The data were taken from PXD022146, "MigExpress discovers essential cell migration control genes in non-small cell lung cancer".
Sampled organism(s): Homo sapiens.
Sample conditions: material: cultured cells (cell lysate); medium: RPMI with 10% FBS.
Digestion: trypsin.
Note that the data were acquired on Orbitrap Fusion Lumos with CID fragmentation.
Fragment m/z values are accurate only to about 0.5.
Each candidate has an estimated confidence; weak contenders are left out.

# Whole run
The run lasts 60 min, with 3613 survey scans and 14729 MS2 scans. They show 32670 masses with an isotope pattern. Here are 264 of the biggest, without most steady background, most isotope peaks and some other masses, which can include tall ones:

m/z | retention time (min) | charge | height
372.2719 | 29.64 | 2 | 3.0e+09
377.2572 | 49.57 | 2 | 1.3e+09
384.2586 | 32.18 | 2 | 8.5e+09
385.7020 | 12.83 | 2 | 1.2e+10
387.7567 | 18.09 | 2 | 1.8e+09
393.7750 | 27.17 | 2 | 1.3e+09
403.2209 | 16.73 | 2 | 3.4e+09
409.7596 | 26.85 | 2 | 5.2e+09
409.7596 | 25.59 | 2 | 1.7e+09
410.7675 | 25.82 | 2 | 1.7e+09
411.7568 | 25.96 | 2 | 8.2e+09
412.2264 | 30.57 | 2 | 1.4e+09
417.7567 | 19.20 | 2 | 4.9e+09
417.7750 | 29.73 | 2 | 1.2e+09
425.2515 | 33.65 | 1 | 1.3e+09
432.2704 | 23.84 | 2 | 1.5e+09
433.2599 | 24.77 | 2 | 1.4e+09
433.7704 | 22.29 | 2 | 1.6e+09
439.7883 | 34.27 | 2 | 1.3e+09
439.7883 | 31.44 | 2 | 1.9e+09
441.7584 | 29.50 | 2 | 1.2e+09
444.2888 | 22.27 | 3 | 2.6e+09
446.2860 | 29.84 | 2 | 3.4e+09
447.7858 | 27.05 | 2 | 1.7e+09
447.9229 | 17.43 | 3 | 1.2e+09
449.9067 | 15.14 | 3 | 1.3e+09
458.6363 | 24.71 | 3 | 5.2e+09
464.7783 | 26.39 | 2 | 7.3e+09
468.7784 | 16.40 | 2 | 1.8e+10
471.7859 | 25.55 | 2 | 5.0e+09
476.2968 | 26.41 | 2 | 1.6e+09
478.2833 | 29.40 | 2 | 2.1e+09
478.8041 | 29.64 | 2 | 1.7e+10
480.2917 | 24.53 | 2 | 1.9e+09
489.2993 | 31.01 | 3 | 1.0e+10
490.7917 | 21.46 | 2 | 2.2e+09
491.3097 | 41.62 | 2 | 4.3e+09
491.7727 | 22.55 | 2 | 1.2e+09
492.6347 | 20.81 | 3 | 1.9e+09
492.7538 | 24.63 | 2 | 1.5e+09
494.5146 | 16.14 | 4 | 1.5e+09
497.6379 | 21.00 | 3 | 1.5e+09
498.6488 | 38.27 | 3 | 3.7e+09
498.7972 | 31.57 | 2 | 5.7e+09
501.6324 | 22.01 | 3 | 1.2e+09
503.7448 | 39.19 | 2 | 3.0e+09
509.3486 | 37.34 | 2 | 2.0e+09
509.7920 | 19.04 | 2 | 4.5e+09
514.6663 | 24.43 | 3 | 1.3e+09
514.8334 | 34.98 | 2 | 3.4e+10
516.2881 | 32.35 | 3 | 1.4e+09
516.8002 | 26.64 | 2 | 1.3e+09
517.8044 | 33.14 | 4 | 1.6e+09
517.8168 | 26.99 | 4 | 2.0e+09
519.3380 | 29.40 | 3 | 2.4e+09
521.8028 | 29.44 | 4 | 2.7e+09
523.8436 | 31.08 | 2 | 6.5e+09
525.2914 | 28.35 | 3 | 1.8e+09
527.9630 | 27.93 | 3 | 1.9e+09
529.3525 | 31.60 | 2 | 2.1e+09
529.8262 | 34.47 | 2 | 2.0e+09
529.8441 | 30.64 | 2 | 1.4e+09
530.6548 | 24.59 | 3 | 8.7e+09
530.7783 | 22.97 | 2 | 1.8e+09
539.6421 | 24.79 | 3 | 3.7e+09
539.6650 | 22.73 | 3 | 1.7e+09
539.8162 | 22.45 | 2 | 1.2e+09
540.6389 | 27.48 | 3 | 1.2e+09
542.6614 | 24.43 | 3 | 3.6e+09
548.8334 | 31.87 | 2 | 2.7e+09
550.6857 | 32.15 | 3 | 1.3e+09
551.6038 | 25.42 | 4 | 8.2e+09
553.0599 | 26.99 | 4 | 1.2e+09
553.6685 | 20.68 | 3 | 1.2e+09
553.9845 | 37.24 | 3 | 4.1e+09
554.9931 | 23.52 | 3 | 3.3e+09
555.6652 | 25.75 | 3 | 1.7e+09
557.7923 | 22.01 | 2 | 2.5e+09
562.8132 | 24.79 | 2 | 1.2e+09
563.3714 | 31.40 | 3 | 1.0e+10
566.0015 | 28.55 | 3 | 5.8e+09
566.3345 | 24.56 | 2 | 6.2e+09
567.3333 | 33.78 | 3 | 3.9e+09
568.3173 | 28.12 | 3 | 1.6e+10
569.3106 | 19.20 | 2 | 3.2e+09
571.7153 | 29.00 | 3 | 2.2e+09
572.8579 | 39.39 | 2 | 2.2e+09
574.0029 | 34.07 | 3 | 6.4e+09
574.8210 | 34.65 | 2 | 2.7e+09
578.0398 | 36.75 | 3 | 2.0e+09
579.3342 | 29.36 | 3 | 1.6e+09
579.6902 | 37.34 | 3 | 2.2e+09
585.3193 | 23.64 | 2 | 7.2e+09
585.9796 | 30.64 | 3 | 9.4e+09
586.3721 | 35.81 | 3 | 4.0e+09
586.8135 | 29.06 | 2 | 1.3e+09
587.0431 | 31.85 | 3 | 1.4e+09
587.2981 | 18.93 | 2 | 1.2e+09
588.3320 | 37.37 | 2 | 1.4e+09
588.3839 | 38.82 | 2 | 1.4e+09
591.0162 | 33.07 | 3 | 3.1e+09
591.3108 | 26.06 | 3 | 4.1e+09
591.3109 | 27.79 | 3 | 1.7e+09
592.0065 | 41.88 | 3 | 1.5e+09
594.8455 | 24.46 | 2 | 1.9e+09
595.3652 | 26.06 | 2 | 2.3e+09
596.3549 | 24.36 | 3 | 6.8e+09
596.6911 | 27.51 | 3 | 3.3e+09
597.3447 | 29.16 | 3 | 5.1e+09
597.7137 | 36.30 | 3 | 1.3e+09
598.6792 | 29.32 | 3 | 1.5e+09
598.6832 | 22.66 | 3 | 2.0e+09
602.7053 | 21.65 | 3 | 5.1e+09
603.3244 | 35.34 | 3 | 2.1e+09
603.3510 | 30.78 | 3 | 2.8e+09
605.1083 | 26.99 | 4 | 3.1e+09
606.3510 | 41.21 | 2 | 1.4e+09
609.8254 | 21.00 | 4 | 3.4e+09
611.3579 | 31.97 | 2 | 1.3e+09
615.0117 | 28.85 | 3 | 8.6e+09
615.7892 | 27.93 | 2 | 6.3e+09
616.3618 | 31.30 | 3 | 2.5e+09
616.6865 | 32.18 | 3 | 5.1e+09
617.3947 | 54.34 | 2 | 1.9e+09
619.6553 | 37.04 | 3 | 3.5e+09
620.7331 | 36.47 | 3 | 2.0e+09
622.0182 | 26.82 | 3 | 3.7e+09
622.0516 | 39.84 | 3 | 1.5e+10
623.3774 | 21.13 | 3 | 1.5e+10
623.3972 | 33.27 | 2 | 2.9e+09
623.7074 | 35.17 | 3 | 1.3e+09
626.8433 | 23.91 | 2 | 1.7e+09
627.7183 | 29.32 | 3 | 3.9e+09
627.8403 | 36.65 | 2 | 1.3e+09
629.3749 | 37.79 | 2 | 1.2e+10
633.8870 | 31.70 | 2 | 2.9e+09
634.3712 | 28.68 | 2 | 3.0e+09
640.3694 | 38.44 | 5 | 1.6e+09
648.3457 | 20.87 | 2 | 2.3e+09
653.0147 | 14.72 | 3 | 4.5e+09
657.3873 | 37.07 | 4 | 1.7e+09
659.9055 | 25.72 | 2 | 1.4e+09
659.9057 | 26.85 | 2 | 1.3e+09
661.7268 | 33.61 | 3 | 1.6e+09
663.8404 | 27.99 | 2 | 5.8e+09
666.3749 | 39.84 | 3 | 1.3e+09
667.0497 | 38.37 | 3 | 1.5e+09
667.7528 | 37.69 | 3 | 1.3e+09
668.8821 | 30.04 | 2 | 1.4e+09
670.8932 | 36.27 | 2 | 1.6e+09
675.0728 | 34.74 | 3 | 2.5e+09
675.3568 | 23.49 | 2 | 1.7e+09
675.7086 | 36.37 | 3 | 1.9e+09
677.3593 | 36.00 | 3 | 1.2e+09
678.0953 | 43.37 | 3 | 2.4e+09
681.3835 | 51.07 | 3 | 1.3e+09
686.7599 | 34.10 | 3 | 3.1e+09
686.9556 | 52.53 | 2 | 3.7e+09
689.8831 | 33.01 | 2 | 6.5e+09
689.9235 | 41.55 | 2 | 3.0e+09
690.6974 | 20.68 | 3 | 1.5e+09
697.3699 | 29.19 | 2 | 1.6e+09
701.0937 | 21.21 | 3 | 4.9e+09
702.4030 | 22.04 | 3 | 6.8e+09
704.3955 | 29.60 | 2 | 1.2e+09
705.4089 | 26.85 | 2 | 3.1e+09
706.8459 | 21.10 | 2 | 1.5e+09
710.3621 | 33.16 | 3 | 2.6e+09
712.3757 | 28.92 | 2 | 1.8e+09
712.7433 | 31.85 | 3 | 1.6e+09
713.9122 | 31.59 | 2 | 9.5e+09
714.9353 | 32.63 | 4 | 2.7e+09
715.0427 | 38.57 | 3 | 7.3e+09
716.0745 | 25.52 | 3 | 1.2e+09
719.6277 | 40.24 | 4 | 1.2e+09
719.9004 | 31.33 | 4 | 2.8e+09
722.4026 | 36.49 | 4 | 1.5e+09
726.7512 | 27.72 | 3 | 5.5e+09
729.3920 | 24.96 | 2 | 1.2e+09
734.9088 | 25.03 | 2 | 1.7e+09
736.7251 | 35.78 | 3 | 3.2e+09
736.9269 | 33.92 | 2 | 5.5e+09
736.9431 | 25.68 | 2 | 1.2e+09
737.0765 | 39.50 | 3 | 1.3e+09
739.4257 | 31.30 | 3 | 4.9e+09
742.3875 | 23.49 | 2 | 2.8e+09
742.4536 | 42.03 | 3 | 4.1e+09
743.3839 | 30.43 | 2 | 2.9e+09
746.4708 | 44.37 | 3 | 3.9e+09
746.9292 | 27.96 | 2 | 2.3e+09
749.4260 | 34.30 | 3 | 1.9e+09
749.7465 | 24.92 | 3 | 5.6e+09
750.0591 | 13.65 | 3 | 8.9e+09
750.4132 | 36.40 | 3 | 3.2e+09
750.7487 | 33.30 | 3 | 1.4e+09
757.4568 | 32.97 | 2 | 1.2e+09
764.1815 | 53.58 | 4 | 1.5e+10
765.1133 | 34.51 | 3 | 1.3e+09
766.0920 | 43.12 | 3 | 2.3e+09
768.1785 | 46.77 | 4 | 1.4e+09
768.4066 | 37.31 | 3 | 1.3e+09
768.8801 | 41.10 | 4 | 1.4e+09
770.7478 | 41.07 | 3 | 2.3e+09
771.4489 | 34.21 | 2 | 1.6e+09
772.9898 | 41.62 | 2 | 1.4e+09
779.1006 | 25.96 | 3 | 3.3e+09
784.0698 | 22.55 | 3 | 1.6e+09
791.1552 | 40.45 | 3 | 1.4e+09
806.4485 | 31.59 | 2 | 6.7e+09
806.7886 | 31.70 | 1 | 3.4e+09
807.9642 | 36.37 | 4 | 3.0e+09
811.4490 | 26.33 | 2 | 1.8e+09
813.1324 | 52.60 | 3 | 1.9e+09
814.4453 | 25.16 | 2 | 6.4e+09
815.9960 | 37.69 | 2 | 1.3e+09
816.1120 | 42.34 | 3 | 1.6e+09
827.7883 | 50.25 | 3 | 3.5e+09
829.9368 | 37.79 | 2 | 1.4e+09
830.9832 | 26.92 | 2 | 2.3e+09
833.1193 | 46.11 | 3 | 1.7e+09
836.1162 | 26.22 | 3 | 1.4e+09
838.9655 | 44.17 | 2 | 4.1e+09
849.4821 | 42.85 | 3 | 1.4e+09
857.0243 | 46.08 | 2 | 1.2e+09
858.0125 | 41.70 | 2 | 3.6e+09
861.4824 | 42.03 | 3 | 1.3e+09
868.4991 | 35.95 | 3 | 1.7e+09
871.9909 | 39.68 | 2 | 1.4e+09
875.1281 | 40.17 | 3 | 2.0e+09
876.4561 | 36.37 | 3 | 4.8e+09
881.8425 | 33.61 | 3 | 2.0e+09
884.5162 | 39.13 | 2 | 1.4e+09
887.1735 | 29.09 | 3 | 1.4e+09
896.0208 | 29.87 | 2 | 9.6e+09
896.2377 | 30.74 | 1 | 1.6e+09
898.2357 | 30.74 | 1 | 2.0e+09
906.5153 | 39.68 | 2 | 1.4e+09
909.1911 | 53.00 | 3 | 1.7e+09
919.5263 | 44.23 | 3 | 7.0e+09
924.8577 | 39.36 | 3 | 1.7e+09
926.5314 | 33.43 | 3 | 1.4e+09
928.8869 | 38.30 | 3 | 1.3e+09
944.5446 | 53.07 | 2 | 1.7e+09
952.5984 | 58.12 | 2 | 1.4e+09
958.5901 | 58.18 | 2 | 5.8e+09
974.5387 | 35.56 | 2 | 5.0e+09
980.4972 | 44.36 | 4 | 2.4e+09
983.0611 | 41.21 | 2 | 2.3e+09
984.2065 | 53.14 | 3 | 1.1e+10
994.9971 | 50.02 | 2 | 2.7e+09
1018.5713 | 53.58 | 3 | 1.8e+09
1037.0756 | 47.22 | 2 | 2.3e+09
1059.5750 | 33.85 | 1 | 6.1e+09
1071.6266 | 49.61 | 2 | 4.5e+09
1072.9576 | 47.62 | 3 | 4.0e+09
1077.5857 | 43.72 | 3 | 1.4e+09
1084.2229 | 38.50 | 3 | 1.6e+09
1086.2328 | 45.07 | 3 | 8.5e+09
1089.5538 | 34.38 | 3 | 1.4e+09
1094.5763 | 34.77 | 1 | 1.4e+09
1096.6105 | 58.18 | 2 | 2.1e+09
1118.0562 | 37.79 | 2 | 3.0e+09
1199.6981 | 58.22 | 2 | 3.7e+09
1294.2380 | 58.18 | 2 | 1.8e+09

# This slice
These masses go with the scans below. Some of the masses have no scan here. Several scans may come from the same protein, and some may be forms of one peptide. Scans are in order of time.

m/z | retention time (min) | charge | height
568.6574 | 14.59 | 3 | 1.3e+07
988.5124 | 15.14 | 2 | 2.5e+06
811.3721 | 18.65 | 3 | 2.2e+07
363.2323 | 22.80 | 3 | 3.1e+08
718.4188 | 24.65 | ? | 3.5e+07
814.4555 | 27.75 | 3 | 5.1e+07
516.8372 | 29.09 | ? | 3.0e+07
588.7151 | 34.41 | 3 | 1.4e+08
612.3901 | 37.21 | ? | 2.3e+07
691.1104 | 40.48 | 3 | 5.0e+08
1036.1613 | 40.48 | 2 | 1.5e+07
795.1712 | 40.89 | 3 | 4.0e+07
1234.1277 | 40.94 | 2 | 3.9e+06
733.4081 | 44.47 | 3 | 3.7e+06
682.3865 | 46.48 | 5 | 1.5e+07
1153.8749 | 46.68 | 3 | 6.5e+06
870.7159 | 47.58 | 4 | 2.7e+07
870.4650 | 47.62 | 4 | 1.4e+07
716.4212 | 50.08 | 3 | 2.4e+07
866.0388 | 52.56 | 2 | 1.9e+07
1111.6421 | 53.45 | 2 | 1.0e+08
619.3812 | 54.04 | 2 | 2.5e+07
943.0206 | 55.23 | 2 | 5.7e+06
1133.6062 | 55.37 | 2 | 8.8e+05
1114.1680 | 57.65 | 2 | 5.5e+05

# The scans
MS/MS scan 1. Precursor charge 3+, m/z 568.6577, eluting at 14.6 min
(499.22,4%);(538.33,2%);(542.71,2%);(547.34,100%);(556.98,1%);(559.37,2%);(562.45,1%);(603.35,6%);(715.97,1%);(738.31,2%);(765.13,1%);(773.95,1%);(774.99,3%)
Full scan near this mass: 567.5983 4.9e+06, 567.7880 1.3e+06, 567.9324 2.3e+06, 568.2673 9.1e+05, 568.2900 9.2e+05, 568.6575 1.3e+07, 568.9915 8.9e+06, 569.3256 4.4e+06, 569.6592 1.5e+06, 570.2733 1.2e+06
Match: (+229.16)-GGM(+15.99)EVK(+229.16)EPQVR
Est. probability: 90%
Source protein: Diphthine methyltransferase (DPH7, Q9BTV6)
Annotation: [(499.22, "y4"), (603.35, "b7^2")]

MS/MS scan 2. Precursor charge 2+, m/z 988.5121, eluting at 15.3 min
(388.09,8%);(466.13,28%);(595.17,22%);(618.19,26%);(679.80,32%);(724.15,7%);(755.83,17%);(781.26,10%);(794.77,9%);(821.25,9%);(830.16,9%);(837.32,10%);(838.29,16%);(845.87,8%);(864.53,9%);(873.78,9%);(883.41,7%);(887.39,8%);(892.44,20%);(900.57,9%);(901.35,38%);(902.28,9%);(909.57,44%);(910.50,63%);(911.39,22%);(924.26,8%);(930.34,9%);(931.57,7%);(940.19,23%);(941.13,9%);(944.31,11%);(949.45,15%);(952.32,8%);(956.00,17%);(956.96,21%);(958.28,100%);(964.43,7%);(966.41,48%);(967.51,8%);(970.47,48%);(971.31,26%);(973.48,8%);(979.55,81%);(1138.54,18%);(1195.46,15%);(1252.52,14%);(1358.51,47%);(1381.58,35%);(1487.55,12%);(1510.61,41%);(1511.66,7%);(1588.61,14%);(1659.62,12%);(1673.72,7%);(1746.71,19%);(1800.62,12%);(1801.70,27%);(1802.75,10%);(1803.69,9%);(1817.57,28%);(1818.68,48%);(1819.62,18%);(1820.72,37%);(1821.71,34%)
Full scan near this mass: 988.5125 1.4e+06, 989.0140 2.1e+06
Match: (+229.16)-SATEYK(+229.16)NEEYQR
Est. probability: 99%
Source protein: YTH domain-containing protein 1 (YTHDC1, Q96MU7)
Annotation: [(388.09, "b2"), (466.13, "y3"), (595.17, "y4"), (618.19, "b4"), (679.80, "y8^2"), (724.15, "y5"), (755.83, "b9^2"), (781.26, "b5"), (794.77, "y10^2"), (821.25, "y6-NH3 or y11-H2O^2"), (837.32, "b10^2"), (838.29, "y6"), (901.35, "b11^2"), (979.55, "precursor-H2O^2"), (1138.54, "b6"), (1195.46, "y7"), (1252.52, "b7"), (1358.51, "y8"), (1381.58, "b8"), (1487.55, "y9"), (1510.61, "b9"), (1511.66, "b9 iso1"), (1588.61, "y10"), (1659.62, "y11"), (1673.72, "b10"), (1801.70, "b11"), (1802.75, "b11 iso1")]

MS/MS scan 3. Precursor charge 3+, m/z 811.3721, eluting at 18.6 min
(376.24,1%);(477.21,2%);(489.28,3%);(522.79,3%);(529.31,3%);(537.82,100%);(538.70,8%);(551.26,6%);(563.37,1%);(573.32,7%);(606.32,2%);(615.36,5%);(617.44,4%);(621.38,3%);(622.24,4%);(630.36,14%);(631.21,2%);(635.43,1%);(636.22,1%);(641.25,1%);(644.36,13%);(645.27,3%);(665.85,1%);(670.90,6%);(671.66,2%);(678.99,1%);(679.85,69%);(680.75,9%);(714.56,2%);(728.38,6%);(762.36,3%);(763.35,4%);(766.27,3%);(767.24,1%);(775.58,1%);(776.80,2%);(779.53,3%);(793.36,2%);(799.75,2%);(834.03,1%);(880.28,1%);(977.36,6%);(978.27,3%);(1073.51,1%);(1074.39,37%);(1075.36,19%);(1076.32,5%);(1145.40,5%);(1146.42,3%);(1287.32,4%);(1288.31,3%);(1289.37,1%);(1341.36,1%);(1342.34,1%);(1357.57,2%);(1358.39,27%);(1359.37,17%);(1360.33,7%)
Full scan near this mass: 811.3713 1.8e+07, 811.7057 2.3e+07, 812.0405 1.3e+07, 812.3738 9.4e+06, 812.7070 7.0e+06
Match: (+229.16)-NC(+57.02)HC(+57.02)ENGWAPPNC(+57.02)ETK(+229.16)
Est. probability: 99%
Source protein: Disintegrin and metalloproteinase domain-containing protein 9 (ADAM9, Q13443)
Annotation: [(477.21, "y2"), (489.28, "y6^2"), (522.79, "b6^2"), (537.82, "y7^2"), (551.26, "b7^2"), (573.32, "y8^2"), (606.32, "y3"), (644.36, "b8^2"), (679.85, "b9^2"), (728.38, "b10^2"), (766.27, "y4"), (767.24, "y4 iso1"), (977.36, "y6"), (1074.39, "y7"), (1075.36, "y7 iso1"), (1145.40, "y8"), (1146.42, "y8 iso1"), (1287.32, "b8"), (1288.31, "b8 iso1"), (1358.39, "b9"), (1359.37, "b9 iso1")]

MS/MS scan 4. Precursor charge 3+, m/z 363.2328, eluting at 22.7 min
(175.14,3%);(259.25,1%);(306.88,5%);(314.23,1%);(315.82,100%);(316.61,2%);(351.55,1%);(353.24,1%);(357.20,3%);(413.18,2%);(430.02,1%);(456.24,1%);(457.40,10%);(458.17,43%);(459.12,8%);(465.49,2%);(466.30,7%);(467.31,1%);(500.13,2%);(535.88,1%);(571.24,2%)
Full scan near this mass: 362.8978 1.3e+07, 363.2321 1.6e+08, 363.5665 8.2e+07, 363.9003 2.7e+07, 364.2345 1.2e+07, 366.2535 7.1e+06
Match: (+229.16)-LDLSVRR
Est. probability: 95%
Source protein: Leucine-rich PPR motif-containing protein, mitochondrial (LRPPRC, P42704) (or a close relative)
Annotation: [(175.14, "y1"), (315.82, "y5^2"), (357.20, "precursor-H2O^3"), (457.40, "b6^2"), (458.17, "b2"), (459.12, "b2 iso1"), (500.13, "y4-NH3"), (571.24, "b3")]

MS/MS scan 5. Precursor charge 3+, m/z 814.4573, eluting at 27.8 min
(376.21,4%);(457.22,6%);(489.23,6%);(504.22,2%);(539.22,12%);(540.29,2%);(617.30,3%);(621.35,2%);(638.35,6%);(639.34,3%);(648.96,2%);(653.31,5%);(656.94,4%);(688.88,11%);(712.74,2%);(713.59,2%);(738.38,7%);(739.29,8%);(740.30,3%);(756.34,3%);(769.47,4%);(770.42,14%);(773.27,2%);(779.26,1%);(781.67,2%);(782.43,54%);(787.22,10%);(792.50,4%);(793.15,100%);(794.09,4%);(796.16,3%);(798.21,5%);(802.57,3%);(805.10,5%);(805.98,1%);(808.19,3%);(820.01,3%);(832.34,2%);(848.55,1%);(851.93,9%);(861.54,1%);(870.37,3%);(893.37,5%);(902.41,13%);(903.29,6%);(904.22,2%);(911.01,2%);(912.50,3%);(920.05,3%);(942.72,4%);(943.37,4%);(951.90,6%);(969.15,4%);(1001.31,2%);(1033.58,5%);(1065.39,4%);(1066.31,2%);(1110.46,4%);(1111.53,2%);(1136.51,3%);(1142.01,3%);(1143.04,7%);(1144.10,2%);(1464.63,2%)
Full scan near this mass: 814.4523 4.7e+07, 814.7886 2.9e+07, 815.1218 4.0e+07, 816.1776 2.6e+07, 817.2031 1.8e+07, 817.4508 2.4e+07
Match: (+229.16)-QM(+15.99)K(+229.16)DISQAYYTVYK(+229.16)
Est. probability: 99%
Source protein: Annexin A3 (ANXA3, P12429)
Annotation: [(376.21, "y1"), (489.23, "b4^2"), (539.22, "y2"), (540.29, "y2 iso1"), (638.35, "y3"), (639.34, "y3 iso1"), (653.31, "b7^2"), (688.88, "b8^2"), (739.29, "y4"), (740.30, "y4 iso1"), (770.42, "b9^2"), (851.93, "b10^2"), (893.37, "b11-H2O^2"), (902.41, "y5"), (903.29, "y5 iso1"), (951.90, "b12^2"), (969.15, "y12^2"), (1065.39, "y6"), (1066.31, "y6 iso1"), (1136.51, "y7"), (1464.63, "y10")]

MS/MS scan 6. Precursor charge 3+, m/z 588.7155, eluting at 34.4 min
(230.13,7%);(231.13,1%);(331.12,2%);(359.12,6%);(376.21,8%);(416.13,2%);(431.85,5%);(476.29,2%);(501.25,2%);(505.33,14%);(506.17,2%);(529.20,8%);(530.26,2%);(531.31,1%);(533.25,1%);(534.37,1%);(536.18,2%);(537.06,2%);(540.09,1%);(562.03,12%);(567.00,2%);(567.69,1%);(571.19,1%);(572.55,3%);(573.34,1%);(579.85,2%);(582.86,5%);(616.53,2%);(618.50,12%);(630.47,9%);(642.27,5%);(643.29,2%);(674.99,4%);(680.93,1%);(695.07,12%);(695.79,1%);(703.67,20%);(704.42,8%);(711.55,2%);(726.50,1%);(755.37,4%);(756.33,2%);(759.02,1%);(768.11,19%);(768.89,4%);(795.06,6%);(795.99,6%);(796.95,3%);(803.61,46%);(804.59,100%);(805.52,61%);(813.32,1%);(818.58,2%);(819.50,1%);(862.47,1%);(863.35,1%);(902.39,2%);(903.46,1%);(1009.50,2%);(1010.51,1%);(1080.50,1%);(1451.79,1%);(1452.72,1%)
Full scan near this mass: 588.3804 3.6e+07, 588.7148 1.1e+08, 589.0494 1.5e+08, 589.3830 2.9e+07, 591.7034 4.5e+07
Match: (+229.16)-EGIILFK(+229.16)EK(+229.16)
Est. probability: 99%
Source protein: Lupus La protein (SSB, P05455)
Annotation: [(376.21, "y1"), (431.85, "y3^2"), (501.25, "a3"), (505.33, "y4^2 or y2"), (529.20, "b3"), (530.26, "b3 iso1"), (562.03, "y5^2"), (582.86, "precursor-H2O^3"), (618.50, "y6^2"), (630.47, "b7^2"), (642.27, "b4"), (643.29, "b4 iso1"), (674.99, "y7^2"), (695.07, "b8^2"), (703.67, "y8^2"), (755.37, "b5"), (756.33, "b5 iso1"), (1009.50, "y4"), (1010.51, "y4 iso1")]

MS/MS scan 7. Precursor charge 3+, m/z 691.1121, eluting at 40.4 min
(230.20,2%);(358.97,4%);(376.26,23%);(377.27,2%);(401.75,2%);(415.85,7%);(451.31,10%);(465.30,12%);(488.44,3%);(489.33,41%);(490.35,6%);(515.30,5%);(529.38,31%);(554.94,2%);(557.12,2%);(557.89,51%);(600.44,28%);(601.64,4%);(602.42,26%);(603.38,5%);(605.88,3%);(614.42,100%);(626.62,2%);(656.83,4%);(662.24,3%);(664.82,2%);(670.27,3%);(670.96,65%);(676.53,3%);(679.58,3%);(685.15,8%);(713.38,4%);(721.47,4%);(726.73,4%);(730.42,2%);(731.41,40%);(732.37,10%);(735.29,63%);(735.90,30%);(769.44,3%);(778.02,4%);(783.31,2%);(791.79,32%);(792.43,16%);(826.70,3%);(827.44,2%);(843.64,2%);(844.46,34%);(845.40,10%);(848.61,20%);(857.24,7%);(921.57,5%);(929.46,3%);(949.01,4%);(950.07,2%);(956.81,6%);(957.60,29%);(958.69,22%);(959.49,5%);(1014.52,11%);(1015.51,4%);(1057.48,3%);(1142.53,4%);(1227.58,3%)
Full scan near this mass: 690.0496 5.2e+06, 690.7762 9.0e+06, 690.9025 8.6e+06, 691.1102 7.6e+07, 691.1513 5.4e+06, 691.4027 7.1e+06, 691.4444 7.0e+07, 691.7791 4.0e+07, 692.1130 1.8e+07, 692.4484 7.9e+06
Match: (+229.16)-EK(+229.16)NVQGIIEILK(+229.16)
Est. probability: 99%
Source protein: Leucine-rich PPR motif-containing protein, mitochondrial (LRPPRC, P42704)
Annotation: [(376.26, "y1"), (377.27, "y1 iso1"), (415.85, "b3^2"), (465.30, "b4^2"), (489.33, "y2"), (490.35, "y2 iso1"), (529.38, "b5^2"), (557.89, "b6^2"), (602.42, "y3"), (603.38, "y3 iso1"), (614.42, "b7^2"), (670.96, "b8^2"), (685.15, "precursor-H2O^3"), (713.38, "y4-H2O"), (731.41, "y4"), (732.37, "y4 iso1"), (735.29, "b9^2"), (791.79, "b10^2"), (844.46, "y5"), (845.40, "y5 iso1"), (848.61, "b11^2"), (857.24, "y11^2"), (929.46, "b4"), (957.60, "y6"), (958.69, "y6 iso1"), (1014.52, "y7"), (1015.51, "y7 iso1"), (1057.48, "b5"), (1227.58, "b7")]

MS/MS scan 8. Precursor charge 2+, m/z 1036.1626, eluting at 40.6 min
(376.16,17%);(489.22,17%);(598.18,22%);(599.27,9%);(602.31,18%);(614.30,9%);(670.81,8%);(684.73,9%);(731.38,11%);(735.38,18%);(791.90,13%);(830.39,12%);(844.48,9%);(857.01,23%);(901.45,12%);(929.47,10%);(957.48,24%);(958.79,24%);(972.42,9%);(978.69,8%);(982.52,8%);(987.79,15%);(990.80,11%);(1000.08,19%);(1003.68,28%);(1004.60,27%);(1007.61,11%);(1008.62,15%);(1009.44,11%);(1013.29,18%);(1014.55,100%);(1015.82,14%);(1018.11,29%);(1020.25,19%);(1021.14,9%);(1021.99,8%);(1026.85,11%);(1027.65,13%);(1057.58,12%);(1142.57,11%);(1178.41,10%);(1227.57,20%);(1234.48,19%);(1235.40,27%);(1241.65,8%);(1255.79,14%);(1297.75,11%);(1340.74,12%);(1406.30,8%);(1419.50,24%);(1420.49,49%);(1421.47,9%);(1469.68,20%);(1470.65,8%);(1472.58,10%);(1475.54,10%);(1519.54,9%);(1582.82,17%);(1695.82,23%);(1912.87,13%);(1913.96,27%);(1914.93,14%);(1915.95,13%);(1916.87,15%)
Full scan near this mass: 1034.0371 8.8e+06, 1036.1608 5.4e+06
The same neutral mass as scan 7, at another charge and at about the same time. Recurring here: scan 7's y1, y2, y3, y4, y5, y6, y7 and y11^2.
Match: (+229.16)-EK(+229.16)NVQGIIEILK(+229.16)
Est. probability: 99%
Source protein: Leucine-rich PPR motif-containing protein, mitochondrial (LRPPRC, P42704)
Annotation: [(376.16, "y1"), (489.22, "y2"), (602.31, "y3"), (614.30, "b7^2"), (670.81, "b8^2"), (731.38, "y4"), (735.38, "b9^2"), (791.90, "b10^2"), (830.39, "b3"), (844.48, "y5"), (857.01, "y11^2"), (901.45, "a4"), (929.47, "b4"), (957.48, "y6"), (1014.55, "y7"), (1026.85, "precursor-H2O^2"), (1057.58, "b5"), (1142.57, "y8"), (1227.57, "b7"), (1241.65, "y9"), (1340.74, "b8"), (1469.68, "b9"), (1470.65, "b9 iso1"), (1582.82, "b10"), (1695.82, "b11")]

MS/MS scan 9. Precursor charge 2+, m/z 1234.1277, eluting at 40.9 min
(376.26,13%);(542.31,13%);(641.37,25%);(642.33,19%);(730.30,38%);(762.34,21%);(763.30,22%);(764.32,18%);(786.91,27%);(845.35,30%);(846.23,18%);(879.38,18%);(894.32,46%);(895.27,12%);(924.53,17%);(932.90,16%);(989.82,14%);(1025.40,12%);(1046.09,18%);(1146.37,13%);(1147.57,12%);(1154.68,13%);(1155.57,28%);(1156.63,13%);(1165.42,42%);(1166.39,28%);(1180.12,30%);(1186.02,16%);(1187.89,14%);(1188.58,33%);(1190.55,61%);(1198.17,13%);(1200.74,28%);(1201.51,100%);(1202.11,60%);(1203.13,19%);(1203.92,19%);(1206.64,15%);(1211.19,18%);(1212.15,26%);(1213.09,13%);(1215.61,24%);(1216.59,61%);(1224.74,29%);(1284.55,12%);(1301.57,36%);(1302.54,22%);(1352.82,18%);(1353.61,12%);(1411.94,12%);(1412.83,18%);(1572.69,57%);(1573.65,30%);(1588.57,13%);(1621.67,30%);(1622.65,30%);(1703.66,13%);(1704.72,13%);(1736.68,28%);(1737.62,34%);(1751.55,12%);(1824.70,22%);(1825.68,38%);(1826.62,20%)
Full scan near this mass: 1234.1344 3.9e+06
Match: (+229.16)-LFEC(+57.02)DRDQ(+0.98)MYYNLLK(+229.16)
Est. probability: 60%
Alternatives: (+229.16)-LFEC(+57.02)DRDQMYYNLLK(+229.16) isolated at M+1 (30%)
The 1 Da shift has two readings: isotope or deamidation.
Source protein: Leucine-rich PPR motif-containing protein, mitochondrial (LRPPRC, P42704)
Annotation for the first candidate: [(376.26, "y1"), (879.38, "y5"), (894.32, "b5"), (895.27, "b5 iso1"), (989.82, "b13^2 or y13^2"), (1025.40, "y6-NH3"), (1165.42, "b7"), (1166.39, "b7 iso1"), (1588.57, "b10"), (1751.55, "b11")]

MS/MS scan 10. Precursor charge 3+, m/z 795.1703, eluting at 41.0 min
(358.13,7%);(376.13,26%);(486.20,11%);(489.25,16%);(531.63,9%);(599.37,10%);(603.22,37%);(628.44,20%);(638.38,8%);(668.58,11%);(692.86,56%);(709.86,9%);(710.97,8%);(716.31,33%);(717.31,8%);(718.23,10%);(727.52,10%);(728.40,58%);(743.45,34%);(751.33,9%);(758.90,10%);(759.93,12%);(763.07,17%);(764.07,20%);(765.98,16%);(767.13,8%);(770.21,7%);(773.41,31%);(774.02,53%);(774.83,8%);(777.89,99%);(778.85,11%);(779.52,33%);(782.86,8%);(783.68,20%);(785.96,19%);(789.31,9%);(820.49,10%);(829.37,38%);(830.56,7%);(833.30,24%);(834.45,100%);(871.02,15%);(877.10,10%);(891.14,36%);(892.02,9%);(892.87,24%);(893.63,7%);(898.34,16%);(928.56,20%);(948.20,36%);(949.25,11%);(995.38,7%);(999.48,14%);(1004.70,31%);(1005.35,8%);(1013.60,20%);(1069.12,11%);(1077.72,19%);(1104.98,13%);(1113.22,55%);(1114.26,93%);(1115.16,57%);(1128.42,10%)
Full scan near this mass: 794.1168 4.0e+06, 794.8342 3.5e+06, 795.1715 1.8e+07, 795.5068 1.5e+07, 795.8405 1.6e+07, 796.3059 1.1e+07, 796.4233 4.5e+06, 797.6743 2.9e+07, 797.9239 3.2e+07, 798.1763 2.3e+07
Match: (+229.16)-QQLGIEK(+229.16)EAVLLNLK(+229.16)
Est. probability: 99%
Source protein: Large ribosomal subunit protein mL44 (MRPL44, Q9H9J2)
Annotation: [(376.13, "y1"), (486.20, "b2"), (489.25, "y2"), (599.37, "b3"), (603.22, "y3"), (628.44, "b7^2"), (692.86, "b8^2"), (716.31, "y4"), (717.31, "y4 iso1"), (728.40, "b9^2"), (743.45, "y9^2"), (751.33, "b5-H2O"), (777.89, "b10^2"), (789.31, "precursor-H2O^3"), (829.37, "y5"), (830.56, "y5 iso1"), (834.45, "b11^2"), (891.14, "b12^2"), (892.87, "y12^2"), (898.34, "b6"), (928.56, "y6"), (948.20, "b13^2"), (995.38, "b14-H2O^2"), (999.48, "y7"), (1004.70, "b14^2"), (1013.60, "y14^2")]

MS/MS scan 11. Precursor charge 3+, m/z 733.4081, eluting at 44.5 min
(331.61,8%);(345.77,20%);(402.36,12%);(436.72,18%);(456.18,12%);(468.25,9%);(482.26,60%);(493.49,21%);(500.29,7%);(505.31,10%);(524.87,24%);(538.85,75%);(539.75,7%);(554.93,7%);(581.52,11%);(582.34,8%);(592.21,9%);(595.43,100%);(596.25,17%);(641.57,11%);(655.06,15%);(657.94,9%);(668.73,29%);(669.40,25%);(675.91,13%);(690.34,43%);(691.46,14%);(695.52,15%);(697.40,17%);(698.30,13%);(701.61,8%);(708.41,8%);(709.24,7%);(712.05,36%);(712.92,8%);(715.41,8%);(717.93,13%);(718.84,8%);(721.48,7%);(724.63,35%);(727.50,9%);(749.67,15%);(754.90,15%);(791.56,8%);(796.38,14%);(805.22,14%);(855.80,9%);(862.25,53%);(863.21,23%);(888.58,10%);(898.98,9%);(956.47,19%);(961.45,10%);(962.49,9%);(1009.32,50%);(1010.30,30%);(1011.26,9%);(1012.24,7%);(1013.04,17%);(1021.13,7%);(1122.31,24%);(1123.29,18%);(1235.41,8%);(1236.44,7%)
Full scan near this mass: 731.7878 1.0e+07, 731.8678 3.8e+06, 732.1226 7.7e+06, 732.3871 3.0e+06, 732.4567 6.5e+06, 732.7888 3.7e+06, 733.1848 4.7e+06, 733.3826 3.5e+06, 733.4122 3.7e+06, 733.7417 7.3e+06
Match: (+229.16)-LIPHLC(+57.02)ILFGDSNSQVR
Est. probability: 99%
Source protein: Isoform 3 of CLIP-associating protein 2 (CLASP2, O75122-3)
Annotation: [(345.77, "b4^2 or y6^2"), (402.36, "b5^2"), (456.18, "b2"), (482.26, "b6^2"), (505.31, "y9^2"), (538.85, "b7^2"), (595.43, "b8^2"), (668.73, "b9^2"), (690.34, "b4"), (691.46, "b4 iso1"), (697.40, "b10^2"), (727.50, "precursor-H2O^3"), (754.90, "y13^2 or b11^2"), (805.22, "y7"), (855.80, "b13^2"), (862.25, "y8"), (863.21, "y8 iso1"), (898.98, "b14^2"), (1009.32, "y9"), (1010.30, "y9 iso1"), (1122.31, "y10"), (1123.29, "y10 iso1"), (1235.41, "y11"), (1236.44, "y11 iso1")]

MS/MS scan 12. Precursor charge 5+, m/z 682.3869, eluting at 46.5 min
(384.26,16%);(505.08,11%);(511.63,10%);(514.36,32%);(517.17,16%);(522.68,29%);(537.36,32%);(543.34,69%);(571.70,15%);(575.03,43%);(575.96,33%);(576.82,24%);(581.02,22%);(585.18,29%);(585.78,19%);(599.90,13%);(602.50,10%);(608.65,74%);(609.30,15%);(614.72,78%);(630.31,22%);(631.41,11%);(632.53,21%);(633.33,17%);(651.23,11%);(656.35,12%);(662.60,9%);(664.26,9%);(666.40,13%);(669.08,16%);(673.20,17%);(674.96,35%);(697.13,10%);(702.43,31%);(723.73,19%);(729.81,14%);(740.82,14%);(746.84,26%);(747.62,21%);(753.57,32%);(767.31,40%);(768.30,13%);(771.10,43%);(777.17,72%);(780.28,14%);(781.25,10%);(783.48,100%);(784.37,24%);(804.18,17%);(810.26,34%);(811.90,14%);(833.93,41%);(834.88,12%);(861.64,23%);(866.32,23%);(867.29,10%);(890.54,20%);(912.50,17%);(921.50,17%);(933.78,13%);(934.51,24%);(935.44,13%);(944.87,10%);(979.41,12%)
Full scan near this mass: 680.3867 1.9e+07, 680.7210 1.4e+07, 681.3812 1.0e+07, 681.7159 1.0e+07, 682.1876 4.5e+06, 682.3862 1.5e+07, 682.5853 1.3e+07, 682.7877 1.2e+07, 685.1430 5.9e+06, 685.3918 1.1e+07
Match: (+229.16)-ELQK(+229.16)PDSFHSLTPTFAAVLVHIDNLR isolated at M+1
Est. probability: 99%
Source protein: GDH/6PGL endoplasmic bifunctional protein (H6PD, O95479)
Annotation: [(384.26, "y3-H2O or y6^2"), (517.17, "y4"), (630.31, "y5"), (631.41, "y5 iso1"), (702.43, "b8^2"), (753.57, "b16^3"), (767.31, "y6"), (768.30, "y6 iso1"), (771.10, "b9^2"), (777.17, "b17^3"), (783.48, "y14^2"), (810.26, "b18^3"), (833.93, "y15^2"), (866.32, "y7"), (867.29, "y7 iso1"), (890.54, "y16^2"), (979.41, "y8 or y24^3")]

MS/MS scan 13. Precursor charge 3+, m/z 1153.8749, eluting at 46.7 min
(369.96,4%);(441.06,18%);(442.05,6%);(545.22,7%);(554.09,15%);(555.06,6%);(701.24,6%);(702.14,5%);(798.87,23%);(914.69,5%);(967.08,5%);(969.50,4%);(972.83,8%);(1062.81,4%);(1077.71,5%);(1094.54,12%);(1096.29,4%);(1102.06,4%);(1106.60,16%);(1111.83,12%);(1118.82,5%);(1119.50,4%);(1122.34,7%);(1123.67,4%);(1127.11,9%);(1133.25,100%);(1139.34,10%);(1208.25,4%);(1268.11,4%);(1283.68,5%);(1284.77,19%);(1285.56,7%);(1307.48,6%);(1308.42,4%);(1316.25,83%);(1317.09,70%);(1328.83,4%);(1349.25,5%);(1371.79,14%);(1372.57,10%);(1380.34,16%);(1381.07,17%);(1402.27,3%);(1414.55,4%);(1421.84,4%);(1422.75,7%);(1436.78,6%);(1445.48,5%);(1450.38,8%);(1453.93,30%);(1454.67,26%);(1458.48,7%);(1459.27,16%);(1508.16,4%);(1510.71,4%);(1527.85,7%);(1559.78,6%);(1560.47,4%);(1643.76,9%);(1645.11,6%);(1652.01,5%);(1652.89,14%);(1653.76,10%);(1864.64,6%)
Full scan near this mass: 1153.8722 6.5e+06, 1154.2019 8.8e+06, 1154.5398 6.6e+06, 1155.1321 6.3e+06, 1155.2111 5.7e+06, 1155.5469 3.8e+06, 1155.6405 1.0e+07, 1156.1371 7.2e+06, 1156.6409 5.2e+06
Match: no confident match

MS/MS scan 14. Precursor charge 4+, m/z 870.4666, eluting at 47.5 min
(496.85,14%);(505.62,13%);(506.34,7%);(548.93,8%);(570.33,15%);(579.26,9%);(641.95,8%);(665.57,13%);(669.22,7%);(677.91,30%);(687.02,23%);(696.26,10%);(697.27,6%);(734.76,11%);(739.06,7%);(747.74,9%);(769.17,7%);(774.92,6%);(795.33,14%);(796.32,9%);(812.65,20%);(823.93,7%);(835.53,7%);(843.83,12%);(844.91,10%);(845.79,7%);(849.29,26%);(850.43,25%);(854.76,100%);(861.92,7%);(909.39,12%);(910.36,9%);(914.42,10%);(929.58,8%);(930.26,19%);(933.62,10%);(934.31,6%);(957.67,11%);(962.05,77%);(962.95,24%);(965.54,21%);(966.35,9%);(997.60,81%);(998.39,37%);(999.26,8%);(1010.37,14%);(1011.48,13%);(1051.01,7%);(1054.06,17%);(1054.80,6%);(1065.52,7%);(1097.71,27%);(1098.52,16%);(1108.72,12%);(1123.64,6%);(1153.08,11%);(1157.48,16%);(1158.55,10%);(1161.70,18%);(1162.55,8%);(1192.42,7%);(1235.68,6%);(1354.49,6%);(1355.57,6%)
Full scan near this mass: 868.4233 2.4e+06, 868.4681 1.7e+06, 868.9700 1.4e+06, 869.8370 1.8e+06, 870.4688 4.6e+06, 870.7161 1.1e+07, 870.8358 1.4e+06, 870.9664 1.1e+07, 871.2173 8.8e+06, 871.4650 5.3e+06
Match: (+229.16)-VGFYVNTFQSIAGLEENFHK(+229.16)EM(+15.99)SK(+229.16)
Est. probability: 99%
Source protein: Isoform IIB of Myc box-dependent-interacting protein 1 (BIN1, O00499-2) (or a close relative)
Annotation: [(548.93, "y5^2"), (665.57, "y13^3"), (696.26, "b4"), (774.92, "y16^3"), (795.33, "b5"), (796.32, "b5 iso1"), (823.93, "y17^3"), (854.76, "b14-H2O^2"), (909.39, "b6"), (933.62, "y11^2"), (962.05, "y12^2"), (997.60, "y13^2"), (1010.37, "b7"), (1051.01, "y23^3"), (1054.06, "y14^2"), (1097.71, "y15^2"), (1123.64, "b18^2"), (1157.48, "b8"), (1158.55, "b8 iso1"), (1161.70, "y16^2"), (1354.49, "b10-H2O")]

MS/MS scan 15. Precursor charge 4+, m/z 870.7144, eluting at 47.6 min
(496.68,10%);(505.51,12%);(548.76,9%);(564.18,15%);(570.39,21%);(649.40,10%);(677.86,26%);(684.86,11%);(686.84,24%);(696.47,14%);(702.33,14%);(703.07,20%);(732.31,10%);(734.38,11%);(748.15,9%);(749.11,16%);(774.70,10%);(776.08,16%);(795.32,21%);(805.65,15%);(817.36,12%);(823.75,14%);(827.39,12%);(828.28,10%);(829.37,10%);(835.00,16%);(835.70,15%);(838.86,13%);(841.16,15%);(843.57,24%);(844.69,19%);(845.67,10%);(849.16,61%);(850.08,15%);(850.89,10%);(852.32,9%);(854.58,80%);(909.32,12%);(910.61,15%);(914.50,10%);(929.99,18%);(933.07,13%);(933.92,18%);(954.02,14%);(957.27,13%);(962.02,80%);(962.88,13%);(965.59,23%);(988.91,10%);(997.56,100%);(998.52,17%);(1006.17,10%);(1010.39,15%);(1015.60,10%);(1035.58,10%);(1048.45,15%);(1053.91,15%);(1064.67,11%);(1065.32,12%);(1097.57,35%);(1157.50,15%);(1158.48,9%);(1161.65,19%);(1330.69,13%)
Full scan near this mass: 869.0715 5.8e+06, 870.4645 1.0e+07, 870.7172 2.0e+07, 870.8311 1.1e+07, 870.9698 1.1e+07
Match: (+229.16)-VGFYVNTFQSIAGLEENFHK(+229.16)EM(+15.99)SK(+229.16) isolated at M+1
Est. probability: 95%
Source protein: Isoform IIB of Myc box-dependent-interacting protein 1 (BIN1, O00499-2) (or a close relative)
Annotation: [(696.47, "b4"), (748.15, "y8^2"), (795.32, "b5"), (962.02, "y12^2"), (997.56, "y13^2"), (1097.57, "y15^2"), (1157.50, "b8"), (1158.48, "b8 iso1"), (1161.65, "y16^2")]

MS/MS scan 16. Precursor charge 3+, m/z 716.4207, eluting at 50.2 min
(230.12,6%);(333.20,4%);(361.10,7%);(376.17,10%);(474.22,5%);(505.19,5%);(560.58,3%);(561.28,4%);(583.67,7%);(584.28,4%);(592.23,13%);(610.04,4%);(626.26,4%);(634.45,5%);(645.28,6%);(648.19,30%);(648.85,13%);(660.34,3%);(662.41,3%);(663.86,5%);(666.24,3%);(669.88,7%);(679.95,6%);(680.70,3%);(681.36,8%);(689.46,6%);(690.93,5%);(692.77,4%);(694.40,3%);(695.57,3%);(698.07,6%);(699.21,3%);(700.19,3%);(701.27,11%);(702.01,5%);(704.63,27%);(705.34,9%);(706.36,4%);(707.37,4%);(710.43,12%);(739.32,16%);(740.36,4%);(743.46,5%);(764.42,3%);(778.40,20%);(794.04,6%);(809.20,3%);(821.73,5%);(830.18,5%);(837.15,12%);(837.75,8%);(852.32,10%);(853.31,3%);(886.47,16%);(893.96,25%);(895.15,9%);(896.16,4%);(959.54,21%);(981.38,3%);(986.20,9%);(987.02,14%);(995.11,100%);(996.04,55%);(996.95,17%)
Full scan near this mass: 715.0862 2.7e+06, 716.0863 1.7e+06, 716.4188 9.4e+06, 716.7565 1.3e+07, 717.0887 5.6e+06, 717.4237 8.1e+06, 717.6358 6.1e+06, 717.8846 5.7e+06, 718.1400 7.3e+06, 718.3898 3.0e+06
Match: (+229.16)-MLSTFK(+229.16)ELFSEK(+229.16)
Est. probability: 99%
Source protein: Gem-associated protein 5 (GEMIN5, Q8TEQ6)
Annotation: [(333.20, "a1"), (361.10, "b1"), (376.17, "y1"), (474.22, "b2"), (505.19, "y2"), (561.28, "b3"), (592.23, "y3"), (648.19, "b7^2"), (662.41, "b4"), (669.88, "y7^2"), (704.63, "b8^2"), (710.43, "precursor-H2O^3"), (739.32, "y4"), (740.36, "y4 iso1"), (743.46, "y8^2"), (778.40, "b9^2"), (794.04, "y9^2"), (837.75, "y10^2"), (852.32, "y5"), (853.31, "y5 iso1"), (886.47, "b11^2"), (893.96, "y11^2"), (981.38, "y6")]

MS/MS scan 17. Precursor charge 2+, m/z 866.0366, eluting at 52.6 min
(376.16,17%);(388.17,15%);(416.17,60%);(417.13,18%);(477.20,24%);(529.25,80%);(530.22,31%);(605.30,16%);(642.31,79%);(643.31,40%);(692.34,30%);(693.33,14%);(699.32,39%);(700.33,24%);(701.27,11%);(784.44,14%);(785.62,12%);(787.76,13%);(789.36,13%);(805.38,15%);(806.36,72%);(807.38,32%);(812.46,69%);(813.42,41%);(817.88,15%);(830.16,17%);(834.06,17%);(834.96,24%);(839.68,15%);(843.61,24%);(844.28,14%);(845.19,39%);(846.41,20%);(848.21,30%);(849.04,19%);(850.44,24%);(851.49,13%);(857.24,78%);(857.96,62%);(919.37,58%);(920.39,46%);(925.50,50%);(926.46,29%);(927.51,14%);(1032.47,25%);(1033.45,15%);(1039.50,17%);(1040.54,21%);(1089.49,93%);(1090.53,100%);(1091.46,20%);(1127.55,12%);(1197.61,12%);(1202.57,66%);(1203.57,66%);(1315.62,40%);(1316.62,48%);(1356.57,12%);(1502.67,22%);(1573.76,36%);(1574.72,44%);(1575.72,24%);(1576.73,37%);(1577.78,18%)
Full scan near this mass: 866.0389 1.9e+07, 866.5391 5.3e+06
Match: (+229.16)-WLLGLLNSQTK(+229.16)
Est. probability: 99%
Source protein: Malonyl-CoA decarboxylase, mitochondrial (MLYCD, O95822)
Annotation: [(376.16, "y1"), (388.17, "a1"), (416.17, "b1"), (417.13, "b1 iso1"), (477.20, "y2"), (529.25, "b2"), (530.22, "b2 iso1"), (605.30, "y3"), (642.31, "b3"), (643.31, "b3 iso1"), (692.34, "y4"), (693.33, "y4 iso1"), (699.32, "b4"), (784.44, "a5"), (789.36, "y5-NH3"), (806.36, "y5"), (807.38, "y5 iso1"), (812.46, "b5"), (813.42, "b5 iso1"), (857.24, "precursor-H2O^2"), (857.96, "precursor-NH3^2"), (919.37, "y6"), (925.50, "b6"), (926.46, "b6 iso1"), (1032.47, "y7"), (1033.45, "y7 iso1"), (1039.50, "b7"), (1089.49, "y8"), (1202.57, "y9"), (1315.62, "y10")]

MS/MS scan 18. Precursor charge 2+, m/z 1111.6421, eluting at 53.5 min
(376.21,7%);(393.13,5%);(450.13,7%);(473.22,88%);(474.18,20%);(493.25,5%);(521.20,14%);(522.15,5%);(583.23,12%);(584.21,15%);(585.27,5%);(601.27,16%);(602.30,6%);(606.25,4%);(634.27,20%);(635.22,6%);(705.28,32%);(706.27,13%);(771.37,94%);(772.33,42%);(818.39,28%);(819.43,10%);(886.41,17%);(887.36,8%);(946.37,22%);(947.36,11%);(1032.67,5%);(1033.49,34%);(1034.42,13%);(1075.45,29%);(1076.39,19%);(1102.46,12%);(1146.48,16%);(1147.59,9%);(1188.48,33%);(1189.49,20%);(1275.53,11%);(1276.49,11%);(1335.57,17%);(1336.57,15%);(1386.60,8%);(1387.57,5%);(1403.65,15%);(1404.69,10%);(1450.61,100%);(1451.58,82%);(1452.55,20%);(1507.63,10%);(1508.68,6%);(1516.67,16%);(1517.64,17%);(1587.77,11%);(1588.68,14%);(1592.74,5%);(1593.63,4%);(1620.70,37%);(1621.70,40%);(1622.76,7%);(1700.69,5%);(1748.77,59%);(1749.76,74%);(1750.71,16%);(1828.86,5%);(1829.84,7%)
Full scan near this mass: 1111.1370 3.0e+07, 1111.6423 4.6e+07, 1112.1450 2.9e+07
Match: (+229.16)-YGALALQEIFDGIQPK(+229.16) isolated at M+1
Est. probability: 90%
Source protein: Exportin-2 (CSE1L, P55060)
Annotation: [(376.21, "y1"), (393.13, "b1"), (450.13, "b2"), (473.22, "y2"), (474.18, "y2 iso1"), (493.25, "a3"), (521.20, "b3"), (522.15, "b3 iso1"), (583.23, "y3-H2O"), (584.21, "y3-NH3"), (585.27, "y3-NH3 iso1"), (601.27, "y3"), (602.30, "y3 iso1"), (606.25, "a4"), (634.27, "b4"), (635.22, "b4 iso1"), (705.28, "b5"), (706.27, "b5 iso1"), (771.37, "y5"), (772.33, "y5 iso1"), (818.39, "b6"), (819.43, "b6 iso1"), (886.41, "y6"), (887.36, "y6 iso1"), (946.37, "b7"), (947.36, "b7 iso1"), (1033.49, "y7"), (1034.42, "y7 iso1"), (1075.45, "b8"), (1076.39, "b8 iso1"), (1146.48, "y8"), (1147.59, "y8 iso1"), (1188.48, "b9"), (1189.49, "b9 iso1"), (1275.53, "y9"), (1276.49, "y9 iso1"), (1335.57, "b10"), (1336.57, "b10 iso1"), (1386.60, "y10-NH3"), (1387.57, "y10-NH3 iso1"), (1403.65, "y10"), (1404.69, "y10 iso1"), (1450.61, "b11"), (1451.58, "b11 iso1"), (1507.63, "b12"), (1508.68, "b12 iso1"), (1516.67, "y11"), (1517.64, "y11 iso1"), (1587.77, "y12"), (1588.68, "y12 iso1"), (1592.74, "a13"), (1620.70, "b13"), (1621.70, "b13 iso1"), (1748.77, "b14"), (1749.76, "b14 iso1")]

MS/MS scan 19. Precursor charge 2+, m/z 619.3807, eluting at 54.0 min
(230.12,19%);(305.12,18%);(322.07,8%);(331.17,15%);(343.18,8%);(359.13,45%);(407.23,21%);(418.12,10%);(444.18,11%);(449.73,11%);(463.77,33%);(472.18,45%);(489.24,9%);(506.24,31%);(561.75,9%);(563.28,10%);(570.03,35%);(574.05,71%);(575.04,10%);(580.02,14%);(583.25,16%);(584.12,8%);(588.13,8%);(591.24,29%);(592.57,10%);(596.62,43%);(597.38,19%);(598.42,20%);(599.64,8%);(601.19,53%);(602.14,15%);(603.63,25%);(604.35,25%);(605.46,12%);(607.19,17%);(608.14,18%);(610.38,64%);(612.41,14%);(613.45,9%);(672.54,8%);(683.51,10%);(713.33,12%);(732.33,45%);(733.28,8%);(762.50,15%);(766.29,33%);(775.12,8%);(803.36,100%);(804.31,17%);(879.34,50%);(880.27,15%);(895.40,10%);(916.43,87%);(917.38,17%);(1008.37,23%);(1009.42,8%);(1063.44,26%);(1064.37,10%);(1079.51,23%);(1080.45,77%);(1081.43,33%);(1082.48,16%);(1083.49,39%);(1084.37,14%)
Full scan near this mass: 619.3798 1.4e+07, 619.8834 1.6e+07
Match: (+229.16)-ELFLALFR
Est. probability: 98%
Source protein: Protein timeless homolog (TIMELESS, Q9UNS1)
Annotation: [(322.07, "y2"), (331.17, "a1"), (359.13, "b1"), (418.12, "y3-NH3"), (444.18, "a2"), (472.18, "b2"), (506.24, "y4"), (591.24, "a3"), (601.19, "b3-H2O"), (602.14, "b3-H2O iso1"), (610.38, "precursor-H2O^2"), (732.33, "b4"), (733.28, "b4 iso1"), (766.29, "y6"), (803.36, "b5"), (804.31, "b5 iso1"), (879.34, "y7"), (880.27, "y7 iso1"), (916.43, "b6"), (917.38, "b6 iso1"), (1063.44, "b7"), (1064.37, "b7 iso1")]

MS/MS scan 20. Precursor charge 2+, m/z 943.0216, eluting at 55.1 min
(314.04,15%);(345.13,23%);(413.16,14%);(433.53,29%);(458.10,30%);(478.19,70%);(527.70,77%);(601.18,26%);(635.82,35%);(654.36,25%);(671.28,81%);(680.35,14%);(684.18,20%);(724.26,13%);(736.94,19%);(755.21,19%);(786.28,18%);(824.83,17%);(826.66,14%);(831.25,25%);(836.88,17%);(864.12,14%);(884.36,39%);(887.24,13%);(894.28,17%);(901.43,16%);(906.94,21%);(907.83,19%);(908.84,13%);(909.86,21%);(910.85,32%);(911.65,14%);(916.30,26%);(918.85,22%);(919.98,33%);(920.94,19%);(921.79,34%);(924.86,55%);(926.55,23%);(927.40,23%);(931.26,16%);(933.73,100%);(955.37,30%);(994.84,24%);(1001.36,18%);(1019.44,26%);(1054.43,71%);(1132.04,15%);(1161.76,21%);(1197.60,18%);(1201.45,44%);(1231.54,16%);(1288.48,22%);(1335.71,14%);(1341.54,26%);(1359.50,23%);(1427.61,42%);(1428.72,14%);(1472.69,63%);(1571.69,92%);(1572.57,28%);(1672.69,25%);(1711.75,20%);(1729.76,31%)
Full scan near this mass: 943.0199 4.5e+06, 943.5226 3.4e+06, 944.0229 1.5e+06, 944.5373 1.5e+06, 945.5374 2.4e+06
Match: (+229.16)-DLPVTEAVFSALVTGH
Est. probability: 99%
Source protein: Leucine-rich PPR motif-containing protein, mitochondrial (LRPPRC, P42704)
Annotation: [(314.04, "y3"), (345.13, "b1"), (413.16, "y4"), (458.10, "b2"), (654.36, "b4"), (684.18, "y7"), (755.21, "b5"), (831.25, "y8"), (884.36, "b6"), (927.40, "a7"), (933.73, "precursor-H2O^2"), (955.37, "b7"), (1001.36, "y10"), (1054.43, "b8"), (1201.45, "b9"), (1231.54, "y12"), (1288.48, "b10"), (1341.54, "b11-H2O"), (1359.50, "b11"), (1427.61, "y14"), (1428.72, "y14 iso1"), (1472.69, "b12"), (1571.69, "b13"), (1572.57, "b13 iso1"), (1672.69, "b14"), (1711.75, "b15-H2O"), (1729.76, "b15")]

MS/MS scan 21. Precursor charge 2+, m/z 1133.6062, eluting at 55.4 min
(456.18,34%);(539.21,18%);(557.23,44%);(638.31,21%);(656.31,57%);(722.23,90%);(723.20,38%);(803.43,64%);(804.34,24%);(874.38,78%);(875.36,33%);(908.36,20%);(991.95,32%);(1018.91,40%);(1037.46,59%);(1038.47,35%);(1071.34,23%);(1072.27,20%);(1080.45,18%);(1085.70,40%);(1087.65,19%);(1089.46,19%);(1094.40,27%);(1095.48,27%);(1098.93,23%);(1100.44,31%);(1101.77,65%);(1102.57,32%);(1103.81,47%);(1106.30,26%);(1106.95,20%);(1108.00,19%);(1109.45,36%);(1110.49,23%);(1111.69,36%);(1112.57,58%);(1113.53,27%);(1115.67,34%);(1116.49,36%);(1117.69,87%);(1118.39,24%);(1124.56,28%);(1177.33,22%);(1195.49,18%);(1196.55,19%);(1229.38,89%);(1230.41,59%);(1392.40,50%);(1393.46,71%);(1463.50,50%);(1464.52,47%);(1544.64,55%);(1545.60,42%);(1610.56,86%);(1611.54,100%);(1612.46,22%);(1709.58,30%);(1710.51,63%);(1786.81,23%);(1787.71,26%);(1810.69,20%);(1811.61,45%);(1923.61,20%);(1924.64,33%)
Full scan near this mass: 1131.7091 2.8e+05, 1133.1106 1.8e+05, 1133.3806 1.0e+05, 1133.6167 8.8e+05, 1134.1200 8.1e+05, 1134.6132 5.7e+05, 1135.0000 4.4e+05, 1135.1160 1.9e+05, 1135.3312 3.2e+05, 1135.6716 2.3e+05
Match: (+229.16)-LLTVFAYGTYADYLAEAR
Est. probability: 99%
Source protein: COP9 signalosome complex subunit 7a (COPS7A, Q9UBW8)
Annotation: [(456.18, "b2"), (539.21, "b3-H2O"), (557.23, "b3"), (638.31, "b4-H2O"), (656.31, "b4"), (722.23, "y6"), (723.20, "y6 iso1"), (803.43, "b5"), (804.34, "b5 iso1"), (874.38, "b6"), (875.36, "b6 iso1"), (908.36, "y8"), (1037.46, "b7"), (1038.47, "b7 iso1"), (1071.34, "y9"), (1072.27, "y9 iso1"), (1094.40, "b8"), (1124.56, "precursor-H2O^2"), (1195.49, "b9"), (1229.38, "y11"), (1230.41, "y11 iso1"), (1392.40, "y12"), (1463.50, "y13"), (1464.52, "y13 iso1"), (1544.64, "b12"), (1545.60, "b12 iso1"), (1610.56, "y14"), (1611.54, "y14 iso1"), (1709.58, "y15"), (1810.69, "y16"), (1923.61, "y17")]

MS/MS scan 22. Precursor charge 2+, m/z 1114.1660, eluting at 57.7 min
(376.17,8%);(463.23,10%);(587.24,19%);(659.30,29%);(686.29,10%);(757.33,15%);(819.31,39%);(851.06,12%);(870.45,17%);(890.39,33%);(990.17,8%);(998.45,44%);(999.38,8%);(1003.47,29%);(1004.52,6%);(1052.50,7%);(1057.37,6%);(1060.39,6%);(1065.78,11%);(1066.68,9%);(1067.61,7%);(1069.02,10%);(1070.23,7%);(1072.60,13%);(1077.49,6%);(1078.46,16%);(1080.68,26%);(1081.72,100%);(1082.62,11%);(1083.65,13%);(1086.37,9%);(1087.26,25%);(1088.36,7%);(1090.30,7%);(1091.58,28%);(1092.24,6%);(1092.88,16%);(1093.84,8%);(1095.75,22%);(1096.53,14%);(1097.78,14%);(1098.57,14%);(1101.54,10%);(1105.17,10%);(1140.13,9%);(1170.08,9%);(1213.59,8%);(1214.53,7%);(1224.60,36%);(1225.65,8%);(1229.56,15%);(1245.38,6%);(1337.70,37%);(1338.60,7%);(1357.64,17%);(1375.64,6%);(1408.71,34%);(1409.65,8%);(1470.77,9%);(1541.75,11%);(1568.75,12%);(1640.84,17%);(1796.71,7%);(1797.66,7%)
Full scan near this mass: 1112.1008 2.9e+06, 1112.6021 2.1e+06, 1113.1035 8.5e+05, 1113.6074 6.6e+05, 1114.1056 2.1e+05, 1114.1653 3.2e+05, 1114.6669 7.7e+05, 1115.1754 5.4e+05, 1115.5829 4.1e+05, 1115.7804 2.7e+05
Match: (+229.16)-LEDVALQILLAC(+57.02)PVSK(+229.16)
Est. probability: 99%
Source protein: Leucine-rich PPR motif-containing protein, mitochondrial (LRPPRC, P42704)
Annotation: [(376.17, "y1"), (463.23, "y2"), (587.24, "b3"), (659.30, "y4"), (686.29, "b4"), (757.33, "b5"), (819.31, "y5"), (870.45, "b6"), (890.39, "y6"), (998.45, "b7"), (999.38, "b7 iso1"), (1003.47, "y7"), (1004.52, "y7 iso1"), (1105.17, "precursor-H2O^2"), (1224.60, "b9"), (1225.65, "b9 iso1"), (1229.56, "y9"), (1337.70, "b10"), (1338.60, "b10 iso1"), (1357.64, "y10"), (1408.71, "b11"), (1409.65, "b11 iso1"), (1470.77, "y11"), (1541.75, "y12"), (1568.75, "b12"), (1640.84, "y13")]

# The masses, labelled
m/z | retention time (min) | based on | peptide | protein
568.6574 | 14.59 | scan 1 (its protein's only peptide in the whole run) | (+229.16)-GGM(+15.99)EVK(+229.16)EPQVR | DPH7 (rests on one peptide)
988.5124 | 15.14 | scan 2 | (+229.16)-SATEYK(+229.16)NEEYQR | YTHDC1
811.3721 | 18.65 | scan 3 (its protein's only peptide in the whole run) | (+229.16)-NC(+57.02)HC(+57.02)ENGWAPPNC(+57.02)ETK(+229.16) | ADAM9 (rests on one peptide)
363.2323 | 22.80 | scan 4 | (+229.16)-LDLSVRR | LRPPRC (or a close relative)
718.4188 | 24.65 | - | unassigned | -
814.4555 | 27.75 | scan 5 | (+229.16)-QM(+15.99)K(+229.16)DISQAYYTVYK(+229.16) | ANXA3
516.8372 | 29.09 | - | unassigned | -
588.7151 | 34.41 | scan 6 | (+229.16)-EGIILFK(+229.16)EK(+229.16) | SSB
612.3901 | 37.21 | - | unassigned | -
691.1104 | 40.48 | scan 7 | (+229.16)-EK(+229.16)NVQGIIEILK(+229.16) | LRPPRC
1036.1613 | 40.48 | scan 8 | (+229.16)-EK(+229.16)NVQGIIEILK(+229.16) | LRPPRC
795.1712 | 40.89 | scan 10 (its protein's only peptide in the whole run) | (+229.16)-QQLGIEK(+229.16)EAVLLNLK(+229.16) | MRPL44 (rests on one peptide)
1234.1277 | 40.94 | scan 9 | (+229.16)-LFEC(+57.02)DRDQ(+0.98)MYYNLLK(+229.16) (uncertain) | LRPPRC
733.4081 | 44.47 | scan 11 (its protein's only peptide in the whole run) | (+229.16)-LIPHLC(+57.02)ILFGDSNSQVR | CLASP2 (rests on one peptide)
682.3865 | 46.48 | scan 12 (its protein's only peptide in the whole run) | (+229.16)-ELQK(+229.16)PDSFHSLTPTFAAVLVHIDNLR isolated at M+1 | H6PD (rests on one peptide)
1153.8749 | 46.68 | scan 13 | unassigned | -
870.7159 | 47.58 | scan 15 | (+229.16)-VGFYVNTFQSIAGLEENFHK(+229.16)EM(+15.99)SK(+229.16) isolated at M+1 | BIN1 (or a close relative)
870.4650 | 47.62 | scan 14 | (+229.16)-VGFYVNTFQSIAGLEENFHK(+229.16)EM(+15.99)SK(+229.16) | BIN1 (or a close relative)
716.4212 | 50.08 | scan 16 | (+229.16)-MLSTFK(+229.16)ELFSEK(+229.16) | GEMIN5
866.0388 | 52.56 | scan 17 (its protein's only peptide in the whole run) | (+229.16)-WLLGLLNSQTK(+229.16) | MLYCD (rests on one peptide)
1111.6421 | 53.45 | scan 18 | (+229.16)-YGALALQEIFDGIQPK(+229.16) isolated at M+1 | CSE1L
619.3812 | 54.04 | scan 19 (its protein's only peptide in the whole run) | (+229.16)-ELFLALFR | TIMELESS (rests on one peptide)
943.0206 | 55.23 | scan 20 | (+229.16)-DLPVTEAVFSALVTGH | LRPPRC
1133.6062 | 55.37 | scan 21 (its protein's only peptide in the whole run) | (+229.16)-LLTVFAYGTYADYLAEAR | COPS7A (rests on one peptide)
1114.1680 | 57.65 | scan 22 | (+229.16)-LEDVALQILLAC(+57.02)PVSK(+229.16) | LRPPRC

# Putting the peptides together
- Scans 4, 7, 8, 9, 20 and 22: 5 peptides of Leucine-rich PPR motif-containing protein, mitochondrial (LRPPRC, P42704). These scans cover residues 90-96, 227-242, 350-365, 452-463 and 949-963 of its 1394 residues. 1 of the peptides could also come from a close relative.